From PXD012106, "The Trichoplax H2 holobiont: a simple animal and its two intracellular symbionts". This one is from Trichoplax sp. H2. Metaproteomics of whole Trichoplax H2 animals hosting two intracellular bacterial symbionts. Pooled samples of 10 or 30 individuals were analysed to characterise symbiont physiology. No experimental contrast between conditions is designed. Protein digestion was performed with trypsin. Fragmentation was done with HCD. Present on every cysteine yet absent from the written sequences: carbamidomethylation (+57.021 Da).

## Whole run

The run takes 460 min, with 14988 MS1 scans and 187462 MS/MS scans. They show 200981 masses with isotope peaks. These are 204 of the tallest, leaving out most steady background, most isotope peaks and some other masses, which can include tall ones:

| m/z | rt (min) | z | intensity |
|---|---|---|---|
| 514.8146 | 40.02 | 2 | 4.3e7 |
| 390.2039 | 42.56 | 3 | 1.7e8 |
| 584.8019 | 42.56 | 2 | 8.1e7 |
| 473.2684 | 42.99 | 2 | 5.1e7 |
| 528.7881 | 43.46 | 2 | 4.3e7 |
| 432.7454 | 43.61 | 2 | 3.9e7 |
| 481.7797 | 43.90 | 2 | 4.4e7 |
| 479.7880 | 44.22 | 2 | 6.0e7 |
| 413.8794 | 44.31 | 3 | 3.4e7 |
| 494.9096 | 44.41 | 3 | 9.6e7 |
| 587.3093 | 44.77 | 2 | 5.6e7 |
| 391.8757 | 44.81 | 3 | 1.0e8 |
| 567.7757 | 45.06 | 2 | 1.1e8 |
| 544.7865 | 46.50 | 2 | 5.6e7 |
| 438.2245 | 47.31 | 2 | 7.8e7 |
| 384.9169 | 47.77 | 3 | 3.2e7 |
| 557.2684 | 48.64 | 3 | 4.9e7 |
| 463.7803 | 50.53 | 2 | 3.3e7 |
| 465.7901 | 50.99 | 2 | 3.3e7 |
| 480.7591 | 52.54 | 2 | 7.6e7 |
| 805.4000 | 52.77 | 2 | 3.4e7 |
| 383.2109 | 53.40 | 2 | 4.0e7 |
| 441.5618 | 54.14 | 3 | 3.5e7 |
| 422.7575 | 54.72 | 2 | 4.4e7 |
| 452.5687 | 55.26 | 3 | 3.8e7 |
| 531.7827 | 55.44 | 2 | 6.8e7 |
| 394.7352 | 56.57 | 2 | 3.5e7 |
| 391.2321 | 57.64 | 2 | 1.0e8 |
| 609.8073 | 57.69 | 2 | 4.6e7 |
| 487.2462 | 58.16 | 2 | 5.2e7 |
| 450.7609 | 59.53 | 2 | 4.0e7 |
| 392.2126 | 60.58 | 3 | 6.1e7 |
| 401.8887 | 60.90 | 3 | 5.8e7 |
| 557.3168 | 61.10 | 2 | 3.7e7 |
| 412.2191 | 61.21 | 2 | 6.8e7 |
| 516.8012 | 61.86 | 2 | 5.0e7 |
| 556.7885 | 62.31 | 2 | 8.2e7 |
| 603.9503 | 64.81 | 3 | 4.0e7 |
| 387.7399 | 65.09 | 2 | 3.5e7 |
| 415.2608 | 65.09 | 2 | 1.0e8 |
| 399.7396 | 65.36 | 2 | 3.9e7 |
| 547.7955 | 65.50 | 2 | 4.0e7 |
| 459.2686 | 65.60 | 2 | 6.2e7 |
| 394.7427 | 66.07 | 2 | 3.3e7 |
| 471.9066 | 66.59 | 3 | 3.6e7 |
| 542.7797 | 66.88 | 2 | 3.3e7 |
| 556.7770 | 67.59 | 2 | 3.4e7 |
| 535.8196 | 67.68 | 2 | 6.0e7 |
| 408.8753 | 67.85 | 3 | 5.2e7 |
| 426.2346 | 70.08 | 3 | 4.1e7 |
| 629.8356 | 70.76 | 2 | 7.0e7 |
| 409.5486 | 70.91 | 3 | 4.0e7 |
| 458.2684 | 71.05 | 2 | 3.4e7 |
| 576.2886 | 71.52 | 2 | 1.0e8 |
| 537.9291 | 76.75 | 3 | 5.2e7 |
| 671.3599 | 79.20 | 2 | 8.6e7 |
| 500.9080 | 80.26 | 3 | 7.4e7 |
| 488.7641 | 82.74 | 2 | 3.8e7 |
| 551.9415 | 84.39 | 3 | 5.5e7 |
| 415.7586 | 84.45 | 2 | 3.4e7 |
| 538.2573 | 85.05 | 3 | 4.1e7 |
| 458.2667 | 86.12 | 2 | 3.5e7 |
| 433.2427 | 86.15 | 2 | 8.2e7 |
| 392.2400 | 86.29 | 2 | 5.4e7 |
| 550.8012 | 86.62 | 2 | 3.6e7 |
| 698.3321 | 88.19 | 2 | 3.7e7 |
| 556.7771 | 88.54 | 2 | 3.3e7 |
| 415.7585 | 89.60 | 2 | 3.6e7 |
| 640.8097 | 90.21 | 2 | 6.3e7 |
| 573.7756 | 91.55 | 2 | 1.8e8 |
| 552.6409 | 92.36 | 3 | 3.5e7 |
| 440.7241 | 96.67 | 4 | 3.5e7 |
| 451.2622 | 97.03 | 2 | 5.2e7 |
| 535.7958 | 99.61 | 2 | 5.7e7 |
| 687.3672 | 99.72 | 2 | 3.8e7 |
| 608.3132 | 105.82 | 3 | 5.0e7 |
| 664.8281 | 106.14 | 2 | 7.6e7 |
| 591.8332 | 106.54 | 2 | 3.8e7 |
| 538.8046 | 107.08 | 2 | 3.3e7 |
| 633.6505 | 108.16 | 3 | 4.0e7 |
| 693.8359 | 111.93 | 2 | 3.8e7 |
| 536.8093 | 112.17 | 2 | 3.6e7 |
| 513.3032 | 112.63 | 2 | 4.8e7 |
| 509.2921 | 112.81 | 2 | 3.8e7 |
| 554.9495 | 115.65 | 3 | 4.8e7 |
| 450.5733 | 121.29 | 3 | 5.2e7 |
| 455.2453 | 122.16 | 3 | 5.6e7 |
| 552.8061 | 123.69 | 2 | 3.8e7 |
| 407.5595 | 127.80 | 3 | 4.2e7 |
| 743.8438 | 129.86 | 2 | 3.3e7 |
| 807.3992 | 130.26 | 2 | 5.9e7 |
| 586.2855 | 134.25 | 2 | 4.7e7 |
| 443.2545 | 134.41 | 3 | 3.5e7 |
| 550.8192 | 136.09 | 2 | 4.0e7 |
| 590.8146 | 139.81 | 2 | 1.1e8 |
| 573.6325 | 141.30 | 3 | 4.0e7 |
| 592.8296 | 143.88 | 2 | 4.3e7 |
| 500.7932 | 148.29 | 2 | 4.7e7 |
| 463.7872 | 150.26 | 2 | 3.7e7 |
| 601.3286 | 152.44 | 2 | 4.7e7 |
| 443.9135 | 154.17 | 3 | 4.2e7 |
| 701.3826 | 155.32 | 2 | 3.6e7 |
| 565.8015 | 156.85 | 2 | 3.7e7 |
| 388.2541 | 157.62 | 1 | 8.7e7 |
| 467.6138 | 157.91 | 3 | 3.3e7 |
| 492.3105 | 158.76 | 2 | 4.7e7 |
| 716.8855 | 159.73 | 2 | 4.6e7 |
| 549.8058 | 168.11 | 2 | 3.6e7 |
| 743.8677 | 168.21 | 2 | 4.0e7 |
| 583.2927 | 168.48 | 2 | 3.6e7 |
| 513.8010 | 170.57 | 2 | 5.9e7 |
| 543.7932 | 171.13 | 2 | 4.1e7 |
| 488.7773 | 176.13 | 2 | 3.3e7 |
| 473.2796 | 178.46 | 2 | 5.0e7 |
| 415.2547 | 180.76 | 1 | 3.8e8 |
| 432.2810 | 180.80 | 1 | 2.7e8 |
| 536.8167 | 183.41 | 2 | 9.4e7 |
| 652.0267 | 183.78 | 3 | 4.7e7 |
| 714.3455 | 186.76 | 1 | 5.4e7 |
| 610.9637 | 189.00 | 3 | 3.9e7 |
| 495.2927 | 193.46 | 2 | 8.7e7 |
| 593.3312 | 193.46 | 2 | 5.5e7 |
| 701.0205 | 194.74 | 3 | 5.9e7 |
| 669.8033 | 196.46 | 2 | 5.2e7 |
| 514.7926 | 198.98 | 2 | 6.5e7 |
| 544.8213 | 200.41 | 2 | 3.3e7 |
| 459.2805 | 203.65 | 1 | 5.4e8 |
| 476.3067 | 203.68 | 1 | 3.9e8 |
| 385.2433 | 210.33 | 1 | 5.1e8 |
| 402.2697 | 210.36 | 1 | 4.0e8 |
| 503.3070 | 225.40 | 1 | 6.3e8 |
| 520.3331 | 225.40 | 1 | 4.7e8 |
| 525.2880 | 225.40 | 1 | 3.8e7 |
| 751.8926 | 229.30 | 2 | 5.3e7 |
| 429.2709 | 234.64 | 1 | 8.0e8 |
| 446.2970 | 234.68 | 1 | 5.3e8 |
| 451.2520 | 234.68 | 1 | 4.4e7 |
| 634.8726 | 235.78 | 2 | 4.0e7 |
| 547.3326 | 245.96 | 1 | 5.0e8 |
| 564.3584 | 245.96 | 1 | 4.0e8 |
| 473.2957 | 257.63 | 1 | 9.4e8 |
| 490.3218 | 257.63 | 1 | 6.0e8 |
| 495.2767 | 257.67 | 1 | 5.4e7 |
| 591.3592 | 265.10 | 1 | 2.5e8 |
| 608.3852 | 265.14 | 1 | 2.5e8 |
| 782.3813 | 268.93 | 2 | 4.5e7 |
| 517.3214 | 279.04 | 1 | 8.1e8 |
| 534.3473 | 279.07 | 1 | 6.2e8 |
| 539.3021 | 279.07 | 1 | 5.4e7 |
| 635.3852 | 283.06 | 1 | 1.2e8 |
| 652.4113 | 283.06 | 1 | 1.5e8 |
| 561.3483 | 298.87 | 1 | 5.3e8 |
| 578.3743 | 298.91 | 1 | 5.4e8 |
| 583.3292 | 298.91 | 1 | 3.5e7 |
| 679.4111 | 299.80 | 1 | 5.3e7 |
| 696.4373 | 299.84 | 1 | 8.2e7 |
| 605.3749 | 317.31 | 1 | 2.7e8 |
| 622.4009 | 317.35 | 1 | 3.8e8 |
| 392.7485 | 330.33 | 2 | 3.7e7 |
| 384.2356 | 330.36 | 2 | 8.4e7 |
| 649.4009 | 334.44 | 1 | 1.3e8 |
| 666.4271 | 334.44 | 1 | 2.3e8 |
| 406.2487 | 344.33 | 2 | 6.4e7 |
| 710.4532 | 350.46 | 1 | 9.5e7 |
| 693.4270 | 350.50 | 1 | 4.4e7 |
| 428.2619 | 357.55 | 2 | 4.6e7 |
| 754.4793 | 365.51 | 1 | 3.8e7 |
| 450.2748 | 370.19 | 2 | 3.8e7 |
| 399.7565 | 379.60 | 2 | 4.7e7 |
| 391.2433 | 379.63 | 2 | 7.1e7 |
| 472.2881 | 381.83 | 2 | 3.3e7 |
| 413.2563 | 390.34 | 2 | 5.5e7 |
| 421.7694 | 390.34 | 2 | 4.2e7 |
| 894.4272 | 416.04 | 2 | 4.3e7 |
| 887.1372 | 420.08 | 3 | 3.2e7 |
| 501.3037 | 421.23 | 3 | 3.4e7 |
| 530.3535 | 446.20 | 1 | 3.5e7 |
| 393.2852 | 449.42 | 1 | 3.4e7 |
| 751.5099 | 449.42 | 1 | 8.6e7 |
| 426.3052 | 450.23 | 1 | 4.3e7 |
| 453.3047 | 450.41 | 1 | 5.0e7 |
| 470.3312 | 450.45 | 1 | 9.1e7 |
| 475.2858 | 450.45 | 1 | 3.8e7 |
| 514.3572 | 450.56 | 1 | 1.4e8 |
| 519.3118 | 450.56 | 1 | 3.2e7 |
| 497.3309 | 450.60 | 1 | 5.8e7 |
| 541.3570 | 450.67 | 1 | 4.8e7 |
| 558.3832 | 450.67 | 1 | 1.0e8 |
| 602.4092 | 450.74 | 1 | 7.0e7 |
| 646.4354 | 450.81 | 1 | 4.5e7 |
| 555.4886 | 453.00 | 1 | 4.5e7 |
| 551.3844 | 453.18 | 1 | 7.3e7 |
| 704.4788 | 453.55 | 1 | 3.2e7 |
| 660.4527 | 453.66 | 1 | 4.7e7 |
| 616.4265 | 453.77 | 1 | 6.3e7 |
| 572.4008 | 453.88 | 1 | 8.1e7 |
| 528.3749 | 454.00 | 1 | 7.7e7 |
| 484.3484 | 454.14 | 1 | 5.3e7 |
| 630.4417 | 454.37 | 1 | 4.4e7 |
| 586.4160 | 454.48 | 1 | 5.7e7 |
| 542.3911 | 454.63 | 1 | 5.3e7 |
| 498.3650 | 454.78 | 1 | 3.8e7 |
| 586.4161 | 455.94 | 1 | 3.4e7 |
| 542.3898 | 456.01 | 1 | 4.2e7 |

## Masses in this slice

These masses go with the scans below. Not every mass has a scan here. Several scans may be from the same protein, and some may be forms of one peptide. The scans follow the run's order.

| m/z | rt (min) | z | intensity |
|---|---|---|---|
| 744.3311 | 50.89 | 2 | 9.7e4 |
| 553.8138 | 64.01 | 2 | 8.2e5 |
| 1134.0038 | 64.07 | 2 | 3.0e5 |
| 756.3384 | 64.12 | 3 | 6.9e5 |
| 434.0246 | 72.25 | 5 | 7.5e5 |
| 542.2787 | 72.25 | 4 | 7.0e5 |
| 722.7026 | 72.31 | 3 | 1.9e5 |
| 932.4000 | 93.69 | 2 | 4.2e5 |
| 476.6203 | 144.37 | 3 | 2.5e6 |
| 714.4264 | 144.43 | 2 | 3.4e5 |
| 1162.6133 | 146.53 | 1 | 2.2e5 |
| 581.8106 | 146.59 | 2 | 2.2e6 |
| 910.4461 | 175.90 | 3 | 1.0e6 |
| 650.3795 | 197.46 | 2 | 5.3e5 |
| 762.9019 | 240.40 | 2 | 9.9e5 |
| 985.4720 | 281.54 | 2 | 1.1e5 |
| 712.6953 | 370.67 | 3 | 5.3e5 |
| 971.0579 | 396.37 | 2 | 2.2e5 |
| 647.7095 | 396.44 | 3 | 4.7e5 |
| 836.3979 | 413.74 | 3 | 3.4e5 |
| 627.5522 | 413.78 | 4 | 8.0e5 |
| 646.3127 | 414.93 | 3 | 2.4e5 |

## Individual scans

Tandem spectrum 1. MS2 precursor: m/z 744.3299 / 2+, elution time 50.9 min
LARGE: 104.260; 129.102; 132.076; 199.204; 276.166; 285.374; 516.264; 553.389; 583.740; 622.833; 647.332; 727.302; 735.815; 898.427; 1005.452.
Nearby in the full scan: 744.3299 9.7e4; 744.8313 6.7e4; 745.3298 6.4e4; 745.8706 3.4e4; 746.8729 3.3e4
Annotation: 276.17 (y2 +TR), 647.33 (y5 +LEE), 898.43 (y7 +NH), 735.82 (parent-NH3++)
Best candidate: NCESVNHLEETR
Estimated probability: 50%
Alternatives: another sequence or form (50%)
Source protein: Spondin-like TSP1 domain-containing protein (TRIADDRAFT_59504, B3S5L3, Trichoplax adhaerens), if the peptide is right

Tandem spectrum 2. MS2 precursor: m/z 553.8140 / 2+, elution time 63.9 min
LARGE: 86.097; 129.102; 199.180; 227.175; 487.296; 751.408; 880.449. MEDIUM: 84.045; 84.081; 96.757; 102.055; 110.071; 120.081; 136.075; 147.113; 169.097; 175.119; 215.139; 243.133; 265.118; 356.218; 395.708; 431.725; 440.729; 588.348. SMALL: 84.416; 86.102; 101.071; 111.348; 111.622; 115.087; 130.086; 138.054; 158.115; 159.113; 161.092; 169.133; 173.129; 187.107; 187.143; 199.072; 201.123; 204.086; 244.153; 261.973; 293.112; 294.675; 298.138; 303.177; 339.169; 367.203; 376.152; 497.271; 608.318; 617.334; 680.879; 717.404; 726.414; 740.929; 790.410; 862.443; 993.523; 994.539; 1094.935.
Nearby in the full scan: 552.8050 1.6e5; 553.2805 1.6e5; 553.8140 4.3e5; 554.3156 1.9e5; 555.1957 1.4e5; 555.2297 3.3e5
Annotation: 175.12 (y1 +R), 487.30 (y4 +PSK), 244.15 (y4++), 588.35 (y5 +T), 294.68 (y5++), 751.41 (y6 +Y), 880.45 (y7 +E), 440.73 (y7++), 993.52 (y8 +L), 497.27 (y8++), 227.18 (b2 +LL), 356.22 (b3 +E), 367.20 (y6-H2O++), 862.44 (y7-H2O), 431.73 (y7-H2O++), 199.18 (a2), 215.14 (int LE-CO), 243.13 (int LE), 265.12 (int YT), 293.11 (int EY), 84.05 (immonium E-H2O), 84.08 (immonium K-NH3), 86.10 (immonium L/I), 102.06 (immonium E), 136.08 (immonium Y)
Best candidate: LLEYTPSKR
Estimated probability: 99%
Source protein: Protein kinase domain-containing protein (TRIADDRAFT_56049, B3RTU3, Trichoplax adhaerens)

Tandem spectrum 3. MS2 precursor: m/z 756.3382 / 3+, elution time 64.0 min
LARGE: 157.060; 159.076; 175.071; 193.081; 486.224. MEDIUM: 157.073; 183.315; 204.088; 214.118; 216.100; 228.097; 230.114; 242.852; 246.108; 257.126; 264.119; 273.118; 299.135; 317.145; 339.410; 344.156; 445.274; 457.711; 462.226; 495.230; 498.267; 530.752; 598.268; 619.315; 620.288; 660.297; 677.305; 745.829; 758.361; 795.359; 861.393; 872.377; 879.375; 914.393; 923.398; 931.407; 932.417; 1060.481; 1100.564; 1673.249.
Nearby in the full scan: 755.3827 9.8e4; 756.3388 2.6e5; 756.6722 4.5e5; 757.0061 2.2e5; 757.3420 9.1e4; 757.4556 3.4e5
Annotation: 193.08 (y2 +SS), 264.12 (y3 +A), 175.07 (b2 +SS), 620.29 (b6), 677.31 (b7 +G), 861.39 (b9 +PS), 932.42 (b10 +A), 495.23 (b11++ +G), 1060.48 (b12 +A), 530.75 (b12++), 745.83 (b16++), 795.36 (b17++ +V), 931.41 (b20++ +SNA), 246.11 (y3-H2O), 317.15 (y4-H2O), 660.30 (y8-H2O), 157.06 (b2-H2O), 457.71 (b10-H2O++), 486.22 (b11-H2O++), 159.08 (int SA), 214.12 (int NV), 230.11 (int AAS), 257.13 (int NAA), 273.12 (int ASN), 344.16 (int SNAA)
Best candidate: SSTKTDGPSAGASNDNVSNAAAASS
Estimated probability: 99%
Source protein: Protein kinase domain-containing protein (TRIADDRAFT_56049, B3RTU3, Trichoplax adhaerens)

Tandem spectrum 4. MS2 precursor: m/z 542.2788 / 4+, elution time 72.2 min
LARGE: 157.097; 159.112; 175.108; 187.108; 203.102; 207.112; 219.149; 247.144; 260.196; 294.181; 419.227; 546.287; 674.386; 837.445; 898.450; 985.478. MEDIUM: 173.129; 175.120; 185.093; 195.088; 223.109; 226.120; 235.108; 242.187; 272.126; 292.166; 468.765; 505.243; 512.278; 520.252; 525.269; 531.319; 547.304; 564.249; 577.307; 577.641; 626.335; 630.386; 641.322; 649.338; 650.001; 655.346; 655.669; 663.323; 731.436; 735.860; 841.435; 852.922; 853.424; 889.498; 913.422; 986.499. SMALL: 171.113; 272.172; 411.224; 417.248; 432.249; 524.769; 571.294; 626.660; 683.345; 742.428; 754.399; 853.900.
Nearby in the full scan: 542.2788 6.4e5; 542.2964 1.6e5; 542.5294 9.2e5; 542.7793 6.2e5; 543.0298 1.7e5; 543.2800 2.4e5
Annotation: 260.20 (y2 +LK), 432.25 (y4 +GD), 531.32 (y5 +V), 630.39 (y6 +V), 731.44 (y7 +T), 547.30 (y10++ +PQH), 577.31 (y16+++), 626.34 (y17+++ +F), 655.35 (y18+++ +S), 203.10 (b2 +TT), 242.19 (y2-H2O), 185.09 (b2-H2O), 272.13 (b3-H2O), 175.11 (a2), 577.64 (y16+++ isotope)
Best candidate: TTSFADNHAKPQHTVVGDLK
Estimated probability: 90%
Source protein: Protein kinase domain-containing protein (TRIADDRAFT_56049, B3RTU3, Trichoplax adhaerens)
Likely co-fragmented peptide: VSGSLETTYK, 2+, precursor 542.78. Ions: 187.11 (b2), 411.22 (y3), 512.28 (y4), 641.32 (y5), 754.40 (y6), 841.44 (y7)

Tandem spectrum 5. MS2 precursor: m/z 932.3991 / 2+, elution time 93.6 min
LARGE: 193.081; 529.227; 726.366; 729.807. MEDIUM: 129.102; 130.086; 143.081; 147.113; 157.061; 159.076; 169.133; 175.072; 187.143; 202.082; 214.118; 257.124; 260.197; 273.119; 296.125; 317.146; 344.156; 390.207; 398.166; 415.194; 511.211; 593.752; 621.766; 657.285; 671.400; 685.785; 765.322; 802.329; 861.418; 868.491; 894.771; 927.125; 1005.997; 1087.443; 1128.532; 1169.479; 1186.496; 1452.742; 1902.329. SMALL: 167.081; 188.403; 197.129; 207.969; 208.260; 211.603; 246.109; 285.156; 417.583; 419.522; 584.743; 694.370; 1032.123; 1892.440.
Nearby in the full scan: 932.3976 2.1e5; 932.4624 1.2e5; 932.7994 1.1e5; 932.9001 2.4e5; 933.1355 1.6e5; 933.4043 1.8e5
Annotation: 193.08 (y2 +SS), 529.23 (b6), 657.29 (b8 +GA), 1087.44 (b12), 1186.50 (b13 +V), 175.07 (y2-H2O), 317.15 (y4-H2O), 511.21 (b6-H2O), 1169.48 (b13-NH3), 246.11 (a3)
Best candidate: TDGPSAGASNDNVSNAAAASS
Estimated probability: 90%
Source protein: Protein kinase domain-containing protein (TRIADDRAFT_56049, B3RTU3, Trichoplax adhaerens)

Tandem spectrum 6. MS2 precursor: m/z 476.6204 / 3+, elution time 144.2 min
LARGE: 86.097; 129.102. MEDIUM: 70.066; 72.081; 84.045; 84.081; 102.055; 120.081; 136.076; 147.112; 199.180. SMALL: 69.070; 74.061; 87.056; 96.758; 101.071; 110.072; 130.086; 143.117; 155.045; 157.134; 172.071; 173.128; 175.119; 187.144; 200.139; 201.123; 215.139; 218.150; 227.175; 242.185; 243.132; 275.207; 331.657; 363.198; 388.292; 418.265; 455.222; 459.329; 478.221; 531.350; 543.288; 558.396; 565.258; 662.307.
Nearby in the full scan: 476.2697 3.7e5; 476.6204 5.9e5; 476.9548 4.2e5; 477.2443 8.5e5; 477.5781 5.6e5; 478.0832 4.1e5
Annotation: 147.11 (y1 +K), 74.06 (y1++), 275.21 (y2 +K), 388.29 (y3 +I), 459.33 (y4 +A), 558.40 (y5 +V), 227.18 (b2 +LL), 129.10 (y1-H2O), 130.09 (y1-NH3), 199.18 (a2), 172.07 (int GN), 215.14 (int EI-CO), 242.19 (int IK), 243.13 (int EI), 72.08 (immonium V), 84.05 (immonium E-H2O), 84.08 (immonium K-NH3), 86.10 (immonium L/I), 87.06 (immonium N), 102.06 (immonium E)
Best candidate: LLGNETEIVAIKK
Estimated probability: 99%
Source protein: Protein kinase domain-containing protein (TRIADDRAFT_56049, B3RTU3, Trichoplax adhaerens)

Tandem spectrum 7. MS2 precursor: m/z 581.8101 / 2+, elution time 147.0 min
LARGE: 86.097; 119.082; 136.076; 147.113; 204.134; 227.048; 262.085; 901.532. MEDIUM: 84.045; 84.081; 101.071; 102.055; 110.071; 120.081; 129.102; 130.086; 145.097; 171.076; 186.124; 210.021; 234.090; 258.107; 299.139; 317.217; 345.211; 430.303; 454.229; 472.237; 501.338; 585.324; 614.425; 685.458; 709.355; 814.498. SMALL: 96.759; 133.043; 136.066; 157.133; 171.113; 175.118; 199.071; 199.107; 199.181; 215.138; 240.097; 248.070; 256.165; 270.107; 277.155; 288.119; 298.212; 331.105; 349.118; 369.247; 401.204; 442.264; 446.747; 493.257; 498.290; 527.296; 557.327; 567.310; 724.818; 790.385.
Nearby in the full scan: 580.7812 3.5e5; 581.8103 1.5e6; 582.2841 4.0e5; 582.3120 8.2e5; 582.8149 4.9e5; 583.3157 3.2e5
Annotation: 147.11 (y1 +K), 204.13 (y2 +G), 317.22 (y3 +I), 430.30 (y4 +L), 501.34 (y5 +A), 614.43 (y6 +I), 685.46 (y7 +A), 814.50 (y8 +E), 901.53 (y9 +S), 262.09 (b2 +TC), 349.12 (b3 +S), 129.10 (y1-H2O), 130.09 (y1-NH3), 186.12 (y2-H2O), 442.26 (y9-H2O++), 331.11 (b3-H2O), 234.09 (a2), 171.11 (int IG), 248.07 (int CS), 256.17 (int AIA), 270.11 (int SEA-H2O), 288.12 (int SEA), 298.21 (int IAL), 369.25 (int AIAL), 401.20 (int SEAI), 84.05 (immonium E-H2O), 84.08 (immonium K-NH3), 86.10 (immonium L/I), 102.06 (immonium E), 133.04 (immonium C(cam))
Best candidate: TCSEAIALIGK
Estimated probability: 99%
Source protein: Protein kinase domain-containing protein (TRIADDRAFT_56049, B3RTU3, Trichoplax adhaerens)

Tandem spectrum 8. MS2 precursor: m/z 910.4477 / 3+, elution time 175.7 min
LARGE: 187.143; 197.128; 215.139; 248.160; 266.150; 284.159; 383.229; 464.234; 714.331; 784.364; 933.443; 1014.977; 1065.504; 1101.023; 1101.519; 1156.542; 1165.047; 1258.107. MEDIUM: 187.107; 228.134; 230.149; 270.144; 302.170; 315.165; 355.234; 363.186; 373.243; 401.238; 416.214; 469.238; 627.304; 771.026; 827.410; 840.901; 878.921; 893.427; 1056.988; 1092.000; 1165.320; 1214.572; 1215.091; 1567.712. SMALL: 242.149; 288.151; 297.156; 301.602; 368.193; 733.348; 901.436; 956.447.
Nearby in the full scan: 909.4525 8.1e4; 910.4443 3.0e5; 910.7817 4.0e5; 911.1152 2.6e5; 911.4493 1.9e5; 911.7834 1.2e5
Annotation: 248.16 (y2 +TK), 363.19 (y3 +D), 464.23 (y4 +T), 627.30 (y5 +Y), 714.33 (y6 +S), 827.41 (y7 +I), 956.45 (y8 +E), 1567.71 (y13), 784.36 (y13++), 840.90 (y14++ +L), 933.44 (y16++ +GQ), 1014.98 (y17++ +Y), 1065.50 (y18++ +T), 1101.02 (y19++ +A), 1165.05 (y20++ +Q), 1214.57 (y21++ +V), 1258.11 (y22++ +S), 215.14 (b2 +IT), 302.17 (b3 +S), 401.24 (b4 +V), 230.15 (y2-H2O), 1056.99 (y18-NH3++), 1092.00 (y19-H2O++), 1156.54 (y20-NH3++), 197.13 (b2-H2O), 284.16 (b3-H2O), 383.23 (b4-H2O), 878.92 (b16-NH3++), 187.14 (a2), 373.24 (a4), 187.11 (int SV), 228.13 (int VQ), 242.15 (int QL), 297.16 (int SVQ-H2O), 315.17 (int SVQ), 416.21 (int TSVQ), 1101.52 (y19++ isotope)
Best candidate: ITSVQATYGQLPDRNEEISYTDTK
Estimated probability: 99%
Source protein: Protein kinase domain-containing protein (TRIADDRAFT_56049, B3RTU3, Trichoplax adhaerens)

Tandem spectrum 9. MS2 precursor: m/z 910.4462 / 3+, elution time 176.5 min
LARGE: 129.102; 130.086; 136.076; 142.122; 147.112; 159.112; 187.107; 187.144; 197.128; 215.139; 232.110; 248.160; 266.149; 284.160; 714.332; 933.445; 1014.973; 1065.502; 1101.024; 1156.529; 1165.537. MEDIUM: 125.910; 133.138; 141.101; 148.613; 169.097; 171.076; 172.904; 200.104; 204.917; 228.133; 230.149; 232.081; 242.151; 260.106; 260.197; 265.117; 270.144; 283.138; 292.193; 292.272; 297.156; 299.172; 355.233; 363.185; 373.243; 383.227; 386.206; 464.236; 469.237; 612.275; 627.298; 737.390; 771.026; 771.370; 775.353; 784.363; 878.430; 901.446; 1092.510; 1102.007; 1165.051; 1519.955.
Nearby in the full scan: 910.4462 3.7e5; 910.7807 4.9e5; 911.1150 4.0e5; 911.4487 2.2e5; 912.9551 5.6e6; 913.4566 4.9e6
Same precursor as scan 8. Recurring here: scan 8's y5, y6, y13++, y16++, y17++, y18++, y19++ and y20++.
Annotation: 147.11 (y1 +K), 248.16 (y2 +T), 363.19 (y3 +D), 464.24 (y4 +T), 627.30 (y5 +Y), 714.33 (y6 +S), 784.36 (y13++), 933.45 (y16++ +GQL), 1014.97 (y17++ +Y), 1065.50 (y18++ +T), 1101.02 (y19++ +A), 1165.05 (y20++ +Q), 215.14 (b2 +IT), 129.10 (y1-H2O), 130.09 (y1-NH3), 230.15 (y2-H2O), 775.35 (y13-H2O++), 1092.51 (y19-NH3++), 1156.53 (y20-NH3++), 197.13 (b2-H2O), 284.16 (b3-H2O), 383.23 (b4-H2O), 878.43 (b16-H2O++), 187.14 (a2), 159.11 (int SV-CO), 169.10 (int SV-H2O), 187.11 (int SV), 200.10 (int QA), 228.13 (int VQ), 242.15 (int QL), 265.12 (int TY), 299.17 (int VQA), 386.21 (int SVQA), 612.28 (int PDRNE), 136.08 (immonium Y)
Best candidate: ITSVQATYGQLPDRNEEISYTDTK
Estimated probability: 99%
Source protein: Protein kinase domain-containing protein (TRIADDRAFT_56049, B3RTU3, Trichoplax adhaerens)

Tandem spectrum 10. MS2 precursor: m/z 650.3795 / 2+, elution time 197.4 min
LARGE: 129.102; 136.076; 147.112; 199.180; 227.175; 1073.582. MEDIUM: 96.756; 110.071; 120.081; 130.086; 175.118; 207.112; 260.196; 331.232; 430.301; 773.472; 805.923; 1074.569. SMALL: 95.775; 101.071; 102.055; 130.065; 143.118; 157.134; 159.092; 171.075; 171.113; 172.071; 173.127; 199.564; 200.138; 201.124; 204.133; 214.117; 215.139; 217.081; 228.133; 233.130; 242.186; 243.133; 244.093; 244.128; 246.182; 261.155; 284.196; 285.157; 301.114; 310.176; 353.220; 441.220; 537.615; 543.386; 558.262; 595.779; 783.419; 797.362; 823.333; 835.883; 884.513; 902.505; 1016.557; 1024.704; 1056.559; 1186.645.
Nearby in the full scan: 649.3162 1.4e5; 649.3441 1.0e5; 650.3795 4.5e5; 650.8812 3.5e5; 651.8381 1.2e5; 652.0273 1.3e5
Compared with scan 6, this peptide measures about 128.09 Da lighter. Recurring here: scan 6's b2 and y1. Moved by the same mass: that scan's y3 to 260.20 (y2 here), y4 to 331.23 (y3 here), y5 to 430.30 (y4 here).
Annotation: 147.11 (y1 +K), 260.20 (y2 +I), 331.23 (y3 +A), 430.30 (y4 +V), 543.39 (y5 +I), 773.47 (y7 +TE), 902.51 (y8 +E), 1016.56 (y9 +N), 1073.58 (y10 +G), 227.18 (b2 +LL), 284.20 (b3 +G), 129.10 (y1-H2O), 130.09 (y1-NH3), 242.19 (y2-H2O), 884.51 (y8-H2O), 1056.56 (y10-NH3), 199.18 (a2), 143.12 (int LG-CO), 171.11 (int LG), 172.07 (int GN), 215.14 (int EI-CO), 243.13 (int EI), 244.09 (int NE), 285.16 (int LGN), 301.11 (int GNE), 102.06 (immonium E)
Best candidate: LLGNETEIVAIK
Estimated probability: 99%
Source protein: Protein kinase domain-containing protein (TRIADDRAFT_56049, B3RTU3, Trichoplax adhaerens)

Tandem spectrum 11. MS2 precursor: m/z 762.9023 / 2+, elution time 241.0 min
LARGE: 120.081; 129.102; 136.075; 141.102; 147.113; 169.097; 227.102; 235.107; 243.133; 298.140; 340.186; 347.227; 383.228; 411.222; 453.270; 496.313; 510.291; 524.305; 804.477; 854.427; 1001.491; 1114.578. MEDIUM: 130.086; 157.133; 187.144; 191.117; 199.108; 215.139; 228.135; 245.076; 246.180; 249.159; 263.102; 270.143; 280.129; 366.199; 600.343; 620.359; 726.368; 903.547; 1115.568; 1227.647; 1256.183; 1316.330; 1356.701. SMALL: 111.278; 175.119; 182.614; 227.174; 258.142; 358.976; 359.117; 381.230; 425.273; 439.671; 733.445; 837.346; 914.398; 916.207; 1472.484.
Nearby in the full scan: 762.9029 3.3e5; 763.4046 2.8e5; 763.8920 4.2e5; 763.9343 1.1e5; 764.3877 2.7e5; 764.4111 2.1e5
Annotation: 147.11 (y1 +K), 246.18 (y2 +V), 347.23 (y3 +T), 510.29 (y4 +Y), 726.37 (y6 +TD), 854.43 (y8 +GA), 1001.49 (y9 +F), 1114.58 (y10 +I), 1227.65 (y11 +L), 1356.70 (y12 +E), 169.10 (b2 +AP), 298.14 (b3 +E), 411.22 (b4 +L), 524.31 (b5 +I), 129.10 (y1-H2O), 130.09 (y1-NH3), 280.13 (b3-H2O), 141.10 (a2), 270.14 (a3), 383.23 (a4), 496.31 (a5), 199.11 (int PE-CO), 215.14 (int EL-CO), 227.10 (int PE), 227.17 (int LI), 243.13 (int EL), 340.19 (int PEL), 453.27 (int PELI), 120.08 (immonium F), 136.08 (immonium Y)
Best candidate: APELIFGATDYTVK
Estimated probability: 99%
Source protein: Protein kinase domain-containing protein (TRIADDRAFT_56049, B3RTU3, Trichoplax adhaerens)

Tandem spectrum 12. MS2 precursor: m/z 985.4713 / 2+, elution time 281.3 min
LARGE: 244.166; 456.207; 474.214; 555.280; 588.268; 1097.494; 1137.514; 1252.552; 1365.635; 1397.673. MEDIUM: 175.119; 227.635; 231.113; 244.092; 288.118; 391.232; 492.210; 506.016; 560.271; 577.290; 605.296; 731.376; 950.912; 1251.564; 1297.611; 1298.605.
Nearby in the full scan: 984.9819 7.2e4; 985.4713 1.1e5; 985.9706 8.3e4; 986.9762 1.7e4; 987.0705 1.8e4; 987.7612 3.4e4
Annotation: no assignments
Best candidate: not identified

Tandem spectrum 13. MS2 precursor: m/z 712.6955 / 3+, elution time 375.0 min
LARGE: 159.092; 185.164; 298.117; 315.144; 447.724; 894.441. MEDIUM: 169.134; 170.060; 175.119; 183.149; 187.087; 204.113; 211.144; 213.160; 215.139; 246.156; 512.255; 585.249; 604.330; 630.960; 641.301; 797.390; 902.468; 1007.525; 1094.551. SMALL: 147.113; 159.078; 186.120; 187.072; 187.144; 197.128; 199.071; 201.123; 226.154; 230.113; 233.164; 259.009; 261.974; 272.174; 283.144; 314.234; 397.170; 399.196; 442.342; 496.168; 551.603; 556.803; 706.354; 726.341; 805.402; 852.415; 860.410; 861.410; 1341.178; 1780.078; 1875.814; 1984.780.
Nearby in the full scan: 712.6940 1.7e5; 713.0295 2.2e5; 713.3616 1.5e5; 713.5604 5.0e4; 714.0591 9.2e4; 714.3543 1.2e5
Annotation: 175.12 (y1 +R), 246.16 (y2 +A), 512.26 (y4 +HE), 641.30 (y5 +E), 797.39 (y7 +GV), 399.20 (y7++), 894.44 (y8 +P), 447.72 (y8++), 1007.53 (y9 +L), 1094.55 (y10 +S), 604.33 (y11++ +L), 805.40 (y15++), 213.16 (b2 +VL), 860.41 (y16-H2O++), 185.16 (a2), 159.08 (int GT), 183.15 (int LP-CO), 201.12 (int LS), 211.14 (int LP), 315.14 (int WQ), 159.09 (immonium W)
Best candidate: VLWQGTEDLSLPGVEHEAR
Estimated probability: 99%
Source protein: Phosphodiesterase delta-like protein (TRIADDRAFT_37845, B3RZE4, Trichoplax adhaerens)

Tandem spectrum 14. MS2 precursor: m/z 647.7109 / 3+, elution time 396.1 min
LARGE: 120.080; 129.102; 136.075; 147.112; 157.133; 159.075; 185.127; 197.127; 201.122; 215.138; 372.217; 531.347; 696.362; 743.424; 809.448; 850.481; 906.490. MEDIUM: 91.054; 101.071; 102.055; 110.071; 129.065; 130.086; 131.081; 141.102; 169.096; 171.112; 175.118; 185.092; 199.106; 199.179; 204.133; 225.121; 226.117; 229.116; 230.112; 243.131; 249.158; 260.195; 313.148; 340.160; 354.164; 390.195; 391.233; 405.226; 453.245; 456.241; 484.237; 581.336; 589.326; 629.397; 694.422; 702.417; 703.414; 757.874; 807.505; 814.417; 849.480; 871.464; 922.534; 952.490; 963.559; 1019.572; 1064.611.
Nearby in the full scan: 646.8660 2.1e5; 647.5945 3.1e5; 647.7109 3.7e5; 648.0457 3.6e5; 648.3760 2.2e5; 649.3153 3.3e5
Annotation: 147.11 (y1 +K), 260.20 (y2 +L), 531.35 (y5 +TGL), 743.42 (y7 +PD), 372.22 (y7++), 906.49 (y8 +Y), 1019.57 (y9 +L), 229.12 (b2 +DI), 696.36 (b6), 809.45 (b7 +L), 405.23 (b7++), 922.53 (b8 +L), 129.10 (y1-H2O), 130.09 (y1-NH3), 201.12 (a2), 340.16 (int PQN), 453.25 (int PQNL), 484.24 (int PDTGL), 101.07 (immonium Q), 136.08 (immonium Y)
Best candidate: DIKPQNLLLYPDTGLLK
Estimated probability: 90%
Source protein: Protein kinase domain-containing protein (TRIADDRAFT_56049, B3RTU3, Trichoplax adhaerens)

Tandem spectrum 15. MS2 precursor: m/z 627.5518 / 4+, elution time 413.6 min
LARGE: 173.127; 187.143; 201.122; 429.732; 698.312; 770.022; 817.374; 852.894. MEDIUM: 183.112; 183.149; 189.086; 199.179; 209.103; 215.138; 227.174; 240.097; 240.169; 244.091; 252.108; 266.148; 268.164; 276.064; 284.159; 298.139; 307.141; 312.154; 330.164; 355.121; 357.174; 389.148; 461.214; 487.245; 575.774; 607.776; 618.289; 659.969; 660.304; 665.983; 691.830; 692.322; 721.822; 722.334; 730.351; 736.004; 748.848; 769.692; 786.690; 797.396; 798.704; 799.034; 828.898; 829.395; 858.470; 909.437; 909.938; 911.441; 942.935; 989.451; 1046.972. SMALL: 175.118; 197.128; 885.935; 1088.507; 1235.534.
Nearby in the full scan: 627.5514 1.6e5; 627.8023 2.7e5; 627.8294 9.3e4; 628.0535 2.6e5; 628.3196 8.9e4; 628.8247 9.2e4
Annotation: 307.14 (y2 +CK), 461.21 (y4 +PG), 858.47 (y7 +LRQ), 429.73 (y7++), 487.25 (y8++ +D), 1088.51 (y9 +D), 618.29 (y10++ +F), 691.83 (y11++ +F), 748.85 (y12++ +N), 817.37 (y13++ +H), 852.89 (y14++ +A), 909.44 (y15++ +L), 989.45 (y16++ +C), 659.97 (y16+++), 1046.97 (y17++ +D), 698.31 (y17+++), 736.00 (y18+++ +L), 769.69 (y19+++ +T), 798.70 (y20+++ +S), 201.12 (b2 +LS), 183.11 (b2-H2O), 284.16 (b3-H2O), 173.13 (a2), 187.14 (int TL-CO), 189.09 (int ST), 197.13 (int TL-H2O), 209.10 (int AH), 215.14 (int TL), 252.11 (int HN), 276.06 (int DC), 312.15 (int TLD-H2O), 330.16 (int TLD), 389.15 (int LDC), 660.30 (y16+++ isotope), 770.02 (y19+++ isotope), 799.03 (y20+++ isotope), 909.94 (y15++ isotope)
Best candidate: LSTLDCLAHNFFDDLRQPGCK
Estimated probability: 99%
Source protein: Protein kinase domain-containing protein (TRIADDRAFT_56049, B3RTU3, Trichoplax adhaerens)

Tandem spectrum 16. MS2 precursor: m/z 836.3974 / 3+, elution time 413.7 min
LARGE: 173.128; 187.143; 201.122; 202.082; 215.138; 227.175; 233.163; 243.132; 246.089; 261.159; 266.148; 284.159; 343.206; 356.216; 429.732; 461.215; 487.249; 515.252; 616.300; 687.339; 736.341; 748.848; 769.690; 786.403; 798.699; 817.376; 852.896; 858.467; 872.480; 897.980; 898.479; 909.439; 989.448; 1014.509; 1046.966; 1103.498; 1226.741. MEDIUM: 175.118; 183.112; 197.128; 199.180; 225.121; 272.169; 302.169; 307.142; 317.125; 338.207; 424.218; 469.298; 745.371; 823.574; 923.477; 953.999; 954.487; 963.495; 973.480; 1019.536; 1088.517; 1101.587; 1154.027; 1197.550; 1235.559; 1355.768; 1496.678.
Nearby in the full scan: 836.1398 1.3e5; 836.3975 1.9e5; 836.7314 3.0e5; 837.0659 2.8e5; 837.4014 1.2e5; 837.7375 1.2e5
The same neutral mass as scan 15, at another charge and at about the same time. Recurring here: scan 15's y12++, y13++, y14++, y15++, y16++, y17++, y19+++ and y20+++.
Annotation: 307.14 (y2 +CK), 461.22 (y4 +PG), 745.37 (y6 +RQ), 858.47 (y7 +L), 429.73 (y7++), 973.48 (y8 +D), 487.25 (y8++), 1088.52 (y9 +D), 1235.56 (y10 +F), 1496.68 (y12 +NF), 748.85 (y12++), 817.38 (y13++ +H), 852.90 (y14++ +A), 909.44 (y15++ +L), 989.45 (y16++ +C), 1046.97 (y17++ +D), 1103.50 (y18++ +L), 1154.03 (y19++ +T), 769.69 (y19+++), 1197.55 (y20++ +S), 798.70 (y20+++), 201.12 (b2 +LS), 302.17 (b3 +T), 183.11 (b2-H2O), 284.16 (b3-H2O), 173.13 (a2), 187.14 (int TL-CO), 197.13 (int TL-H2O), 215.14 (int TL)
Best candidate: LSTLDCLAHNFFDDLRQPGCK
Estimated probability: 99%
Source protein: Protein kinase domain-containing protein (TRIADDRAFT_56049, B3RTU3, Trichoplax adhaerens)

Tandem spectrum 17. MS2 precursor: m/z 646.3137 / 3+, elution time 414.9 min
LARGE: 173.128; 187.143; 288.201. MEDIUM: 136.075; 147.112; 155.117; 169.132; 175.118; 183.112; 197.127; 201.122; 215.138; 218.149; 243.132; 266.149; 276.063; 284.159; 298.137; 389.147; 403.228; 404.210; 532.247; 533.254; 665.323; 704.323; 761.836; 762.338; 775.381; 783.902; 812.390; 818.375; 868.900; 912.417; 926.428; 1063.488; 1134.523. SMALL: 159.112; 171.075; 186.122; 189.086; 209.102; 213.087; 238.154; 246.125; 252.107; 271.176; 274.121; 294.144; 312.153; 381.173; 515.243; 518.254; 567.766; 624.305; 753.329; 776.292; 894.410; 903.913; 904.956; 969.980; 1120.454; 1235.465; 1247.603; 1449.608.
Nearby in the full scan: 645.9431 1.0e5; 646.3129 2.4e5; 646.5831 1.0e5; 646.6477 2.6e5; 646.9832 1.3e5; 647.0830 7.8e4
Against scan 16, the neutral mass is about 570.25 Da lighter. Recurring here: scan 16's b2. Shifted by that mass: that scan's y6 to 175.12 (y1 here), y8 to 403.23 (y3 here), y9 to 518.25 (y4 here), y10 to 665.32 (y5 here), y12 to 926.43 (y7 here).
Annotation: 175.12 (y1 +R), 288.20 (y2 +L), 403.23 (y3 +D), 518.25 (y4 +D), 665.32 (y5 +F), 812.39 (y6 +F), 926.43 (y7 +N), 1063.49 (y8 +H), 532.25 (y8++), 1134.52 (y9 +A), 567.77 (y9++), 1247.60 (y10 +L), 624.31 (y10++), 704.32 (y11++ +C), 761.84 (y12++ +D), 818.38 (y13++ +L), 868.90 (y14++ +T), 912.42 (y15++ +S), 201.12 (b2 +LS), 271.18 (y2-NH3), 753.33 (y12-NH3++), 183.11 (b2-H2O), 284.16 (b3-H2O), 173.13 (a2), 171.08 (int ST-H2O), 187.14 (int TL-CO), 189.09 (int ST), 197.13 (int TL-H2O), 209.10 (int AH), 215.14 (int TL), 246.13 (int CL-CO), 252.11 (int HN), 274.12 (int CL), 276.06 (int DC), 389.15 (int LDC), 762.34 (y12++ isotope)
Best candidate: LSTLDCLAHNFFDDLR
Estimated probability: 99%
Source protein: Protein kinase domain-containing protein (TRIADDRAFT_56049, B3RTU3, Trichoplax adhaerens)

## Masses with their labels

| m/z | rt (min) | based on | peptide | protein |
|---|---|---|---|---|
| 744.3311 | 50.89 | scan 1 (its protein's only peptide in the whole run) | NCESVNHLEETR (uncertain) | Spondin-like TSP1 domain-containing protein (B3S5L3), if the peptide is right (rests on one peptide) |
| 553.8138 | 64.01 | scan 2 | LLEYTPSKR | Protein kinase domain-containing protein (B3RTU3) |
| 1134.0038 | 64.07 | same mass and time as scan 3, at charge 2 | SSTKTDGPSAGASNDNVSNAAAASS | Protein kinase domain-containing protein (B3RTU3) |
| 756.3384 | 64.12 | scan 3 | SSTKTDGPSAGASNDNVSNAAAASS | Protein kinase domain-containing protein (B3RTU3) |
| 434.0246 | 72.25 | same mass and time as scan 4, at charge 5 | TTSFADNHAKPQHTVVGDLK | Protein kinase domain-containing protein (B3RTU3) |
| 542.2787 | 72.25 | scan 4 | TTSFADNHAKPQHTVVGDLK | Protein kinase domain-containing protein (B3RTU3) |
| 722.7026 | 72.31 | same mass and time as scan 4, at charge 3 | TTSFADNHAKPQHTVVGDLK | Protein kinase domain-containing protein (B3RTU3) |
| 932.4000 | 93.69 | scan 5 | TDGPSAGASNDNVSNAAAASS | Protein kinase domain-containing protein (B3RTU3) |
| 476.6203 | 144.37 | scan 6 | LLGNETEIVAIKK | Protein kinase domain-containing protein (B3RTU3) |
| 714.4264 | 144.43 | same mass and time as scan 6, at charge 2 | LLGNETEIVAIKK | Protein kinase domain-containing protein (B3RTU3) |
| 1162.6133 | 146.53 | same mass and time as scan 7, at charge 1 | TCSEAIALIGK | Protein kinase domain-containing protein (B3RTU3) |
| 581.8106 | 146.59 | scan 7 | TCSEAIALIGK | Protein kinase domain-containing protein (B3RTU3) |
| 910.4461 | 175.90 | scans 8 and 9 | ITSVQATYGQLPDRNEEISYTDTK | Protein kinase domain-containing protein (B3RTU3) |
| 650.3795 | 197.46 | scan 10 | LLGNETEIVAIK | Protein kinase domain-containing protein (B3RTU3) |
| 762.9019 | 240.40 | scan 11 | APELIFGATDYTVK | Protein kinase domain-containing protein (B3RTU3) |
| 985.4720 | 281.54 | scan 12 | no label | - |
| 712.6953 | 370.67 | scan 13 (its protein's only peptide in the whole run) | VLWQGTEDLSLPGVEHEAR | Phosphodiesterase delta-like protein (B3RZE4) (rests on one peptide) |
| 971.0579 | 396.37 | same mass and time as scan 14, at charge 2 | DIKPQNLLLYPDTGLLK | Protein kinase domain-containing protein (B3RTU3) |
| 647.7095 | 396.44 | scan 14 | DIKPQNLLLYPDTGLLK | Protein kinase domain-containing protein (B3RTU3) |
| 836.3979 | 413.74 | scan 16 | LSTLDCLAHNFFDDLRQPGCK | Protein kinase domain-containing protein (B3RTU3) |
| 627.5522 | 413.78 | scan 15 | LSTLDCLAHNFFDDLRQPGCK | Protein kinase domain-containing protein (B3RTU3) |
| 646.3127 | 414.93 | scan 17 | LSTLDCLAHNFFDDLR | Protein kinase domain-containing protein (B3RTU3) |

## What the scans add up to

- Scans 2, 3, 4, 5, 6, 7, 8, 9, 10, 11, 14, 15, 16 and 17: 12 peptides of Protein kinase domain-containing protein (TRIADDRAFT_56049, B3RTU3, Trichoplax adhaerens). These scans cover residues 8-27, 37-60, 75-87, 182-198, 225-238, 310-350 and 384-408 of its 408 residues.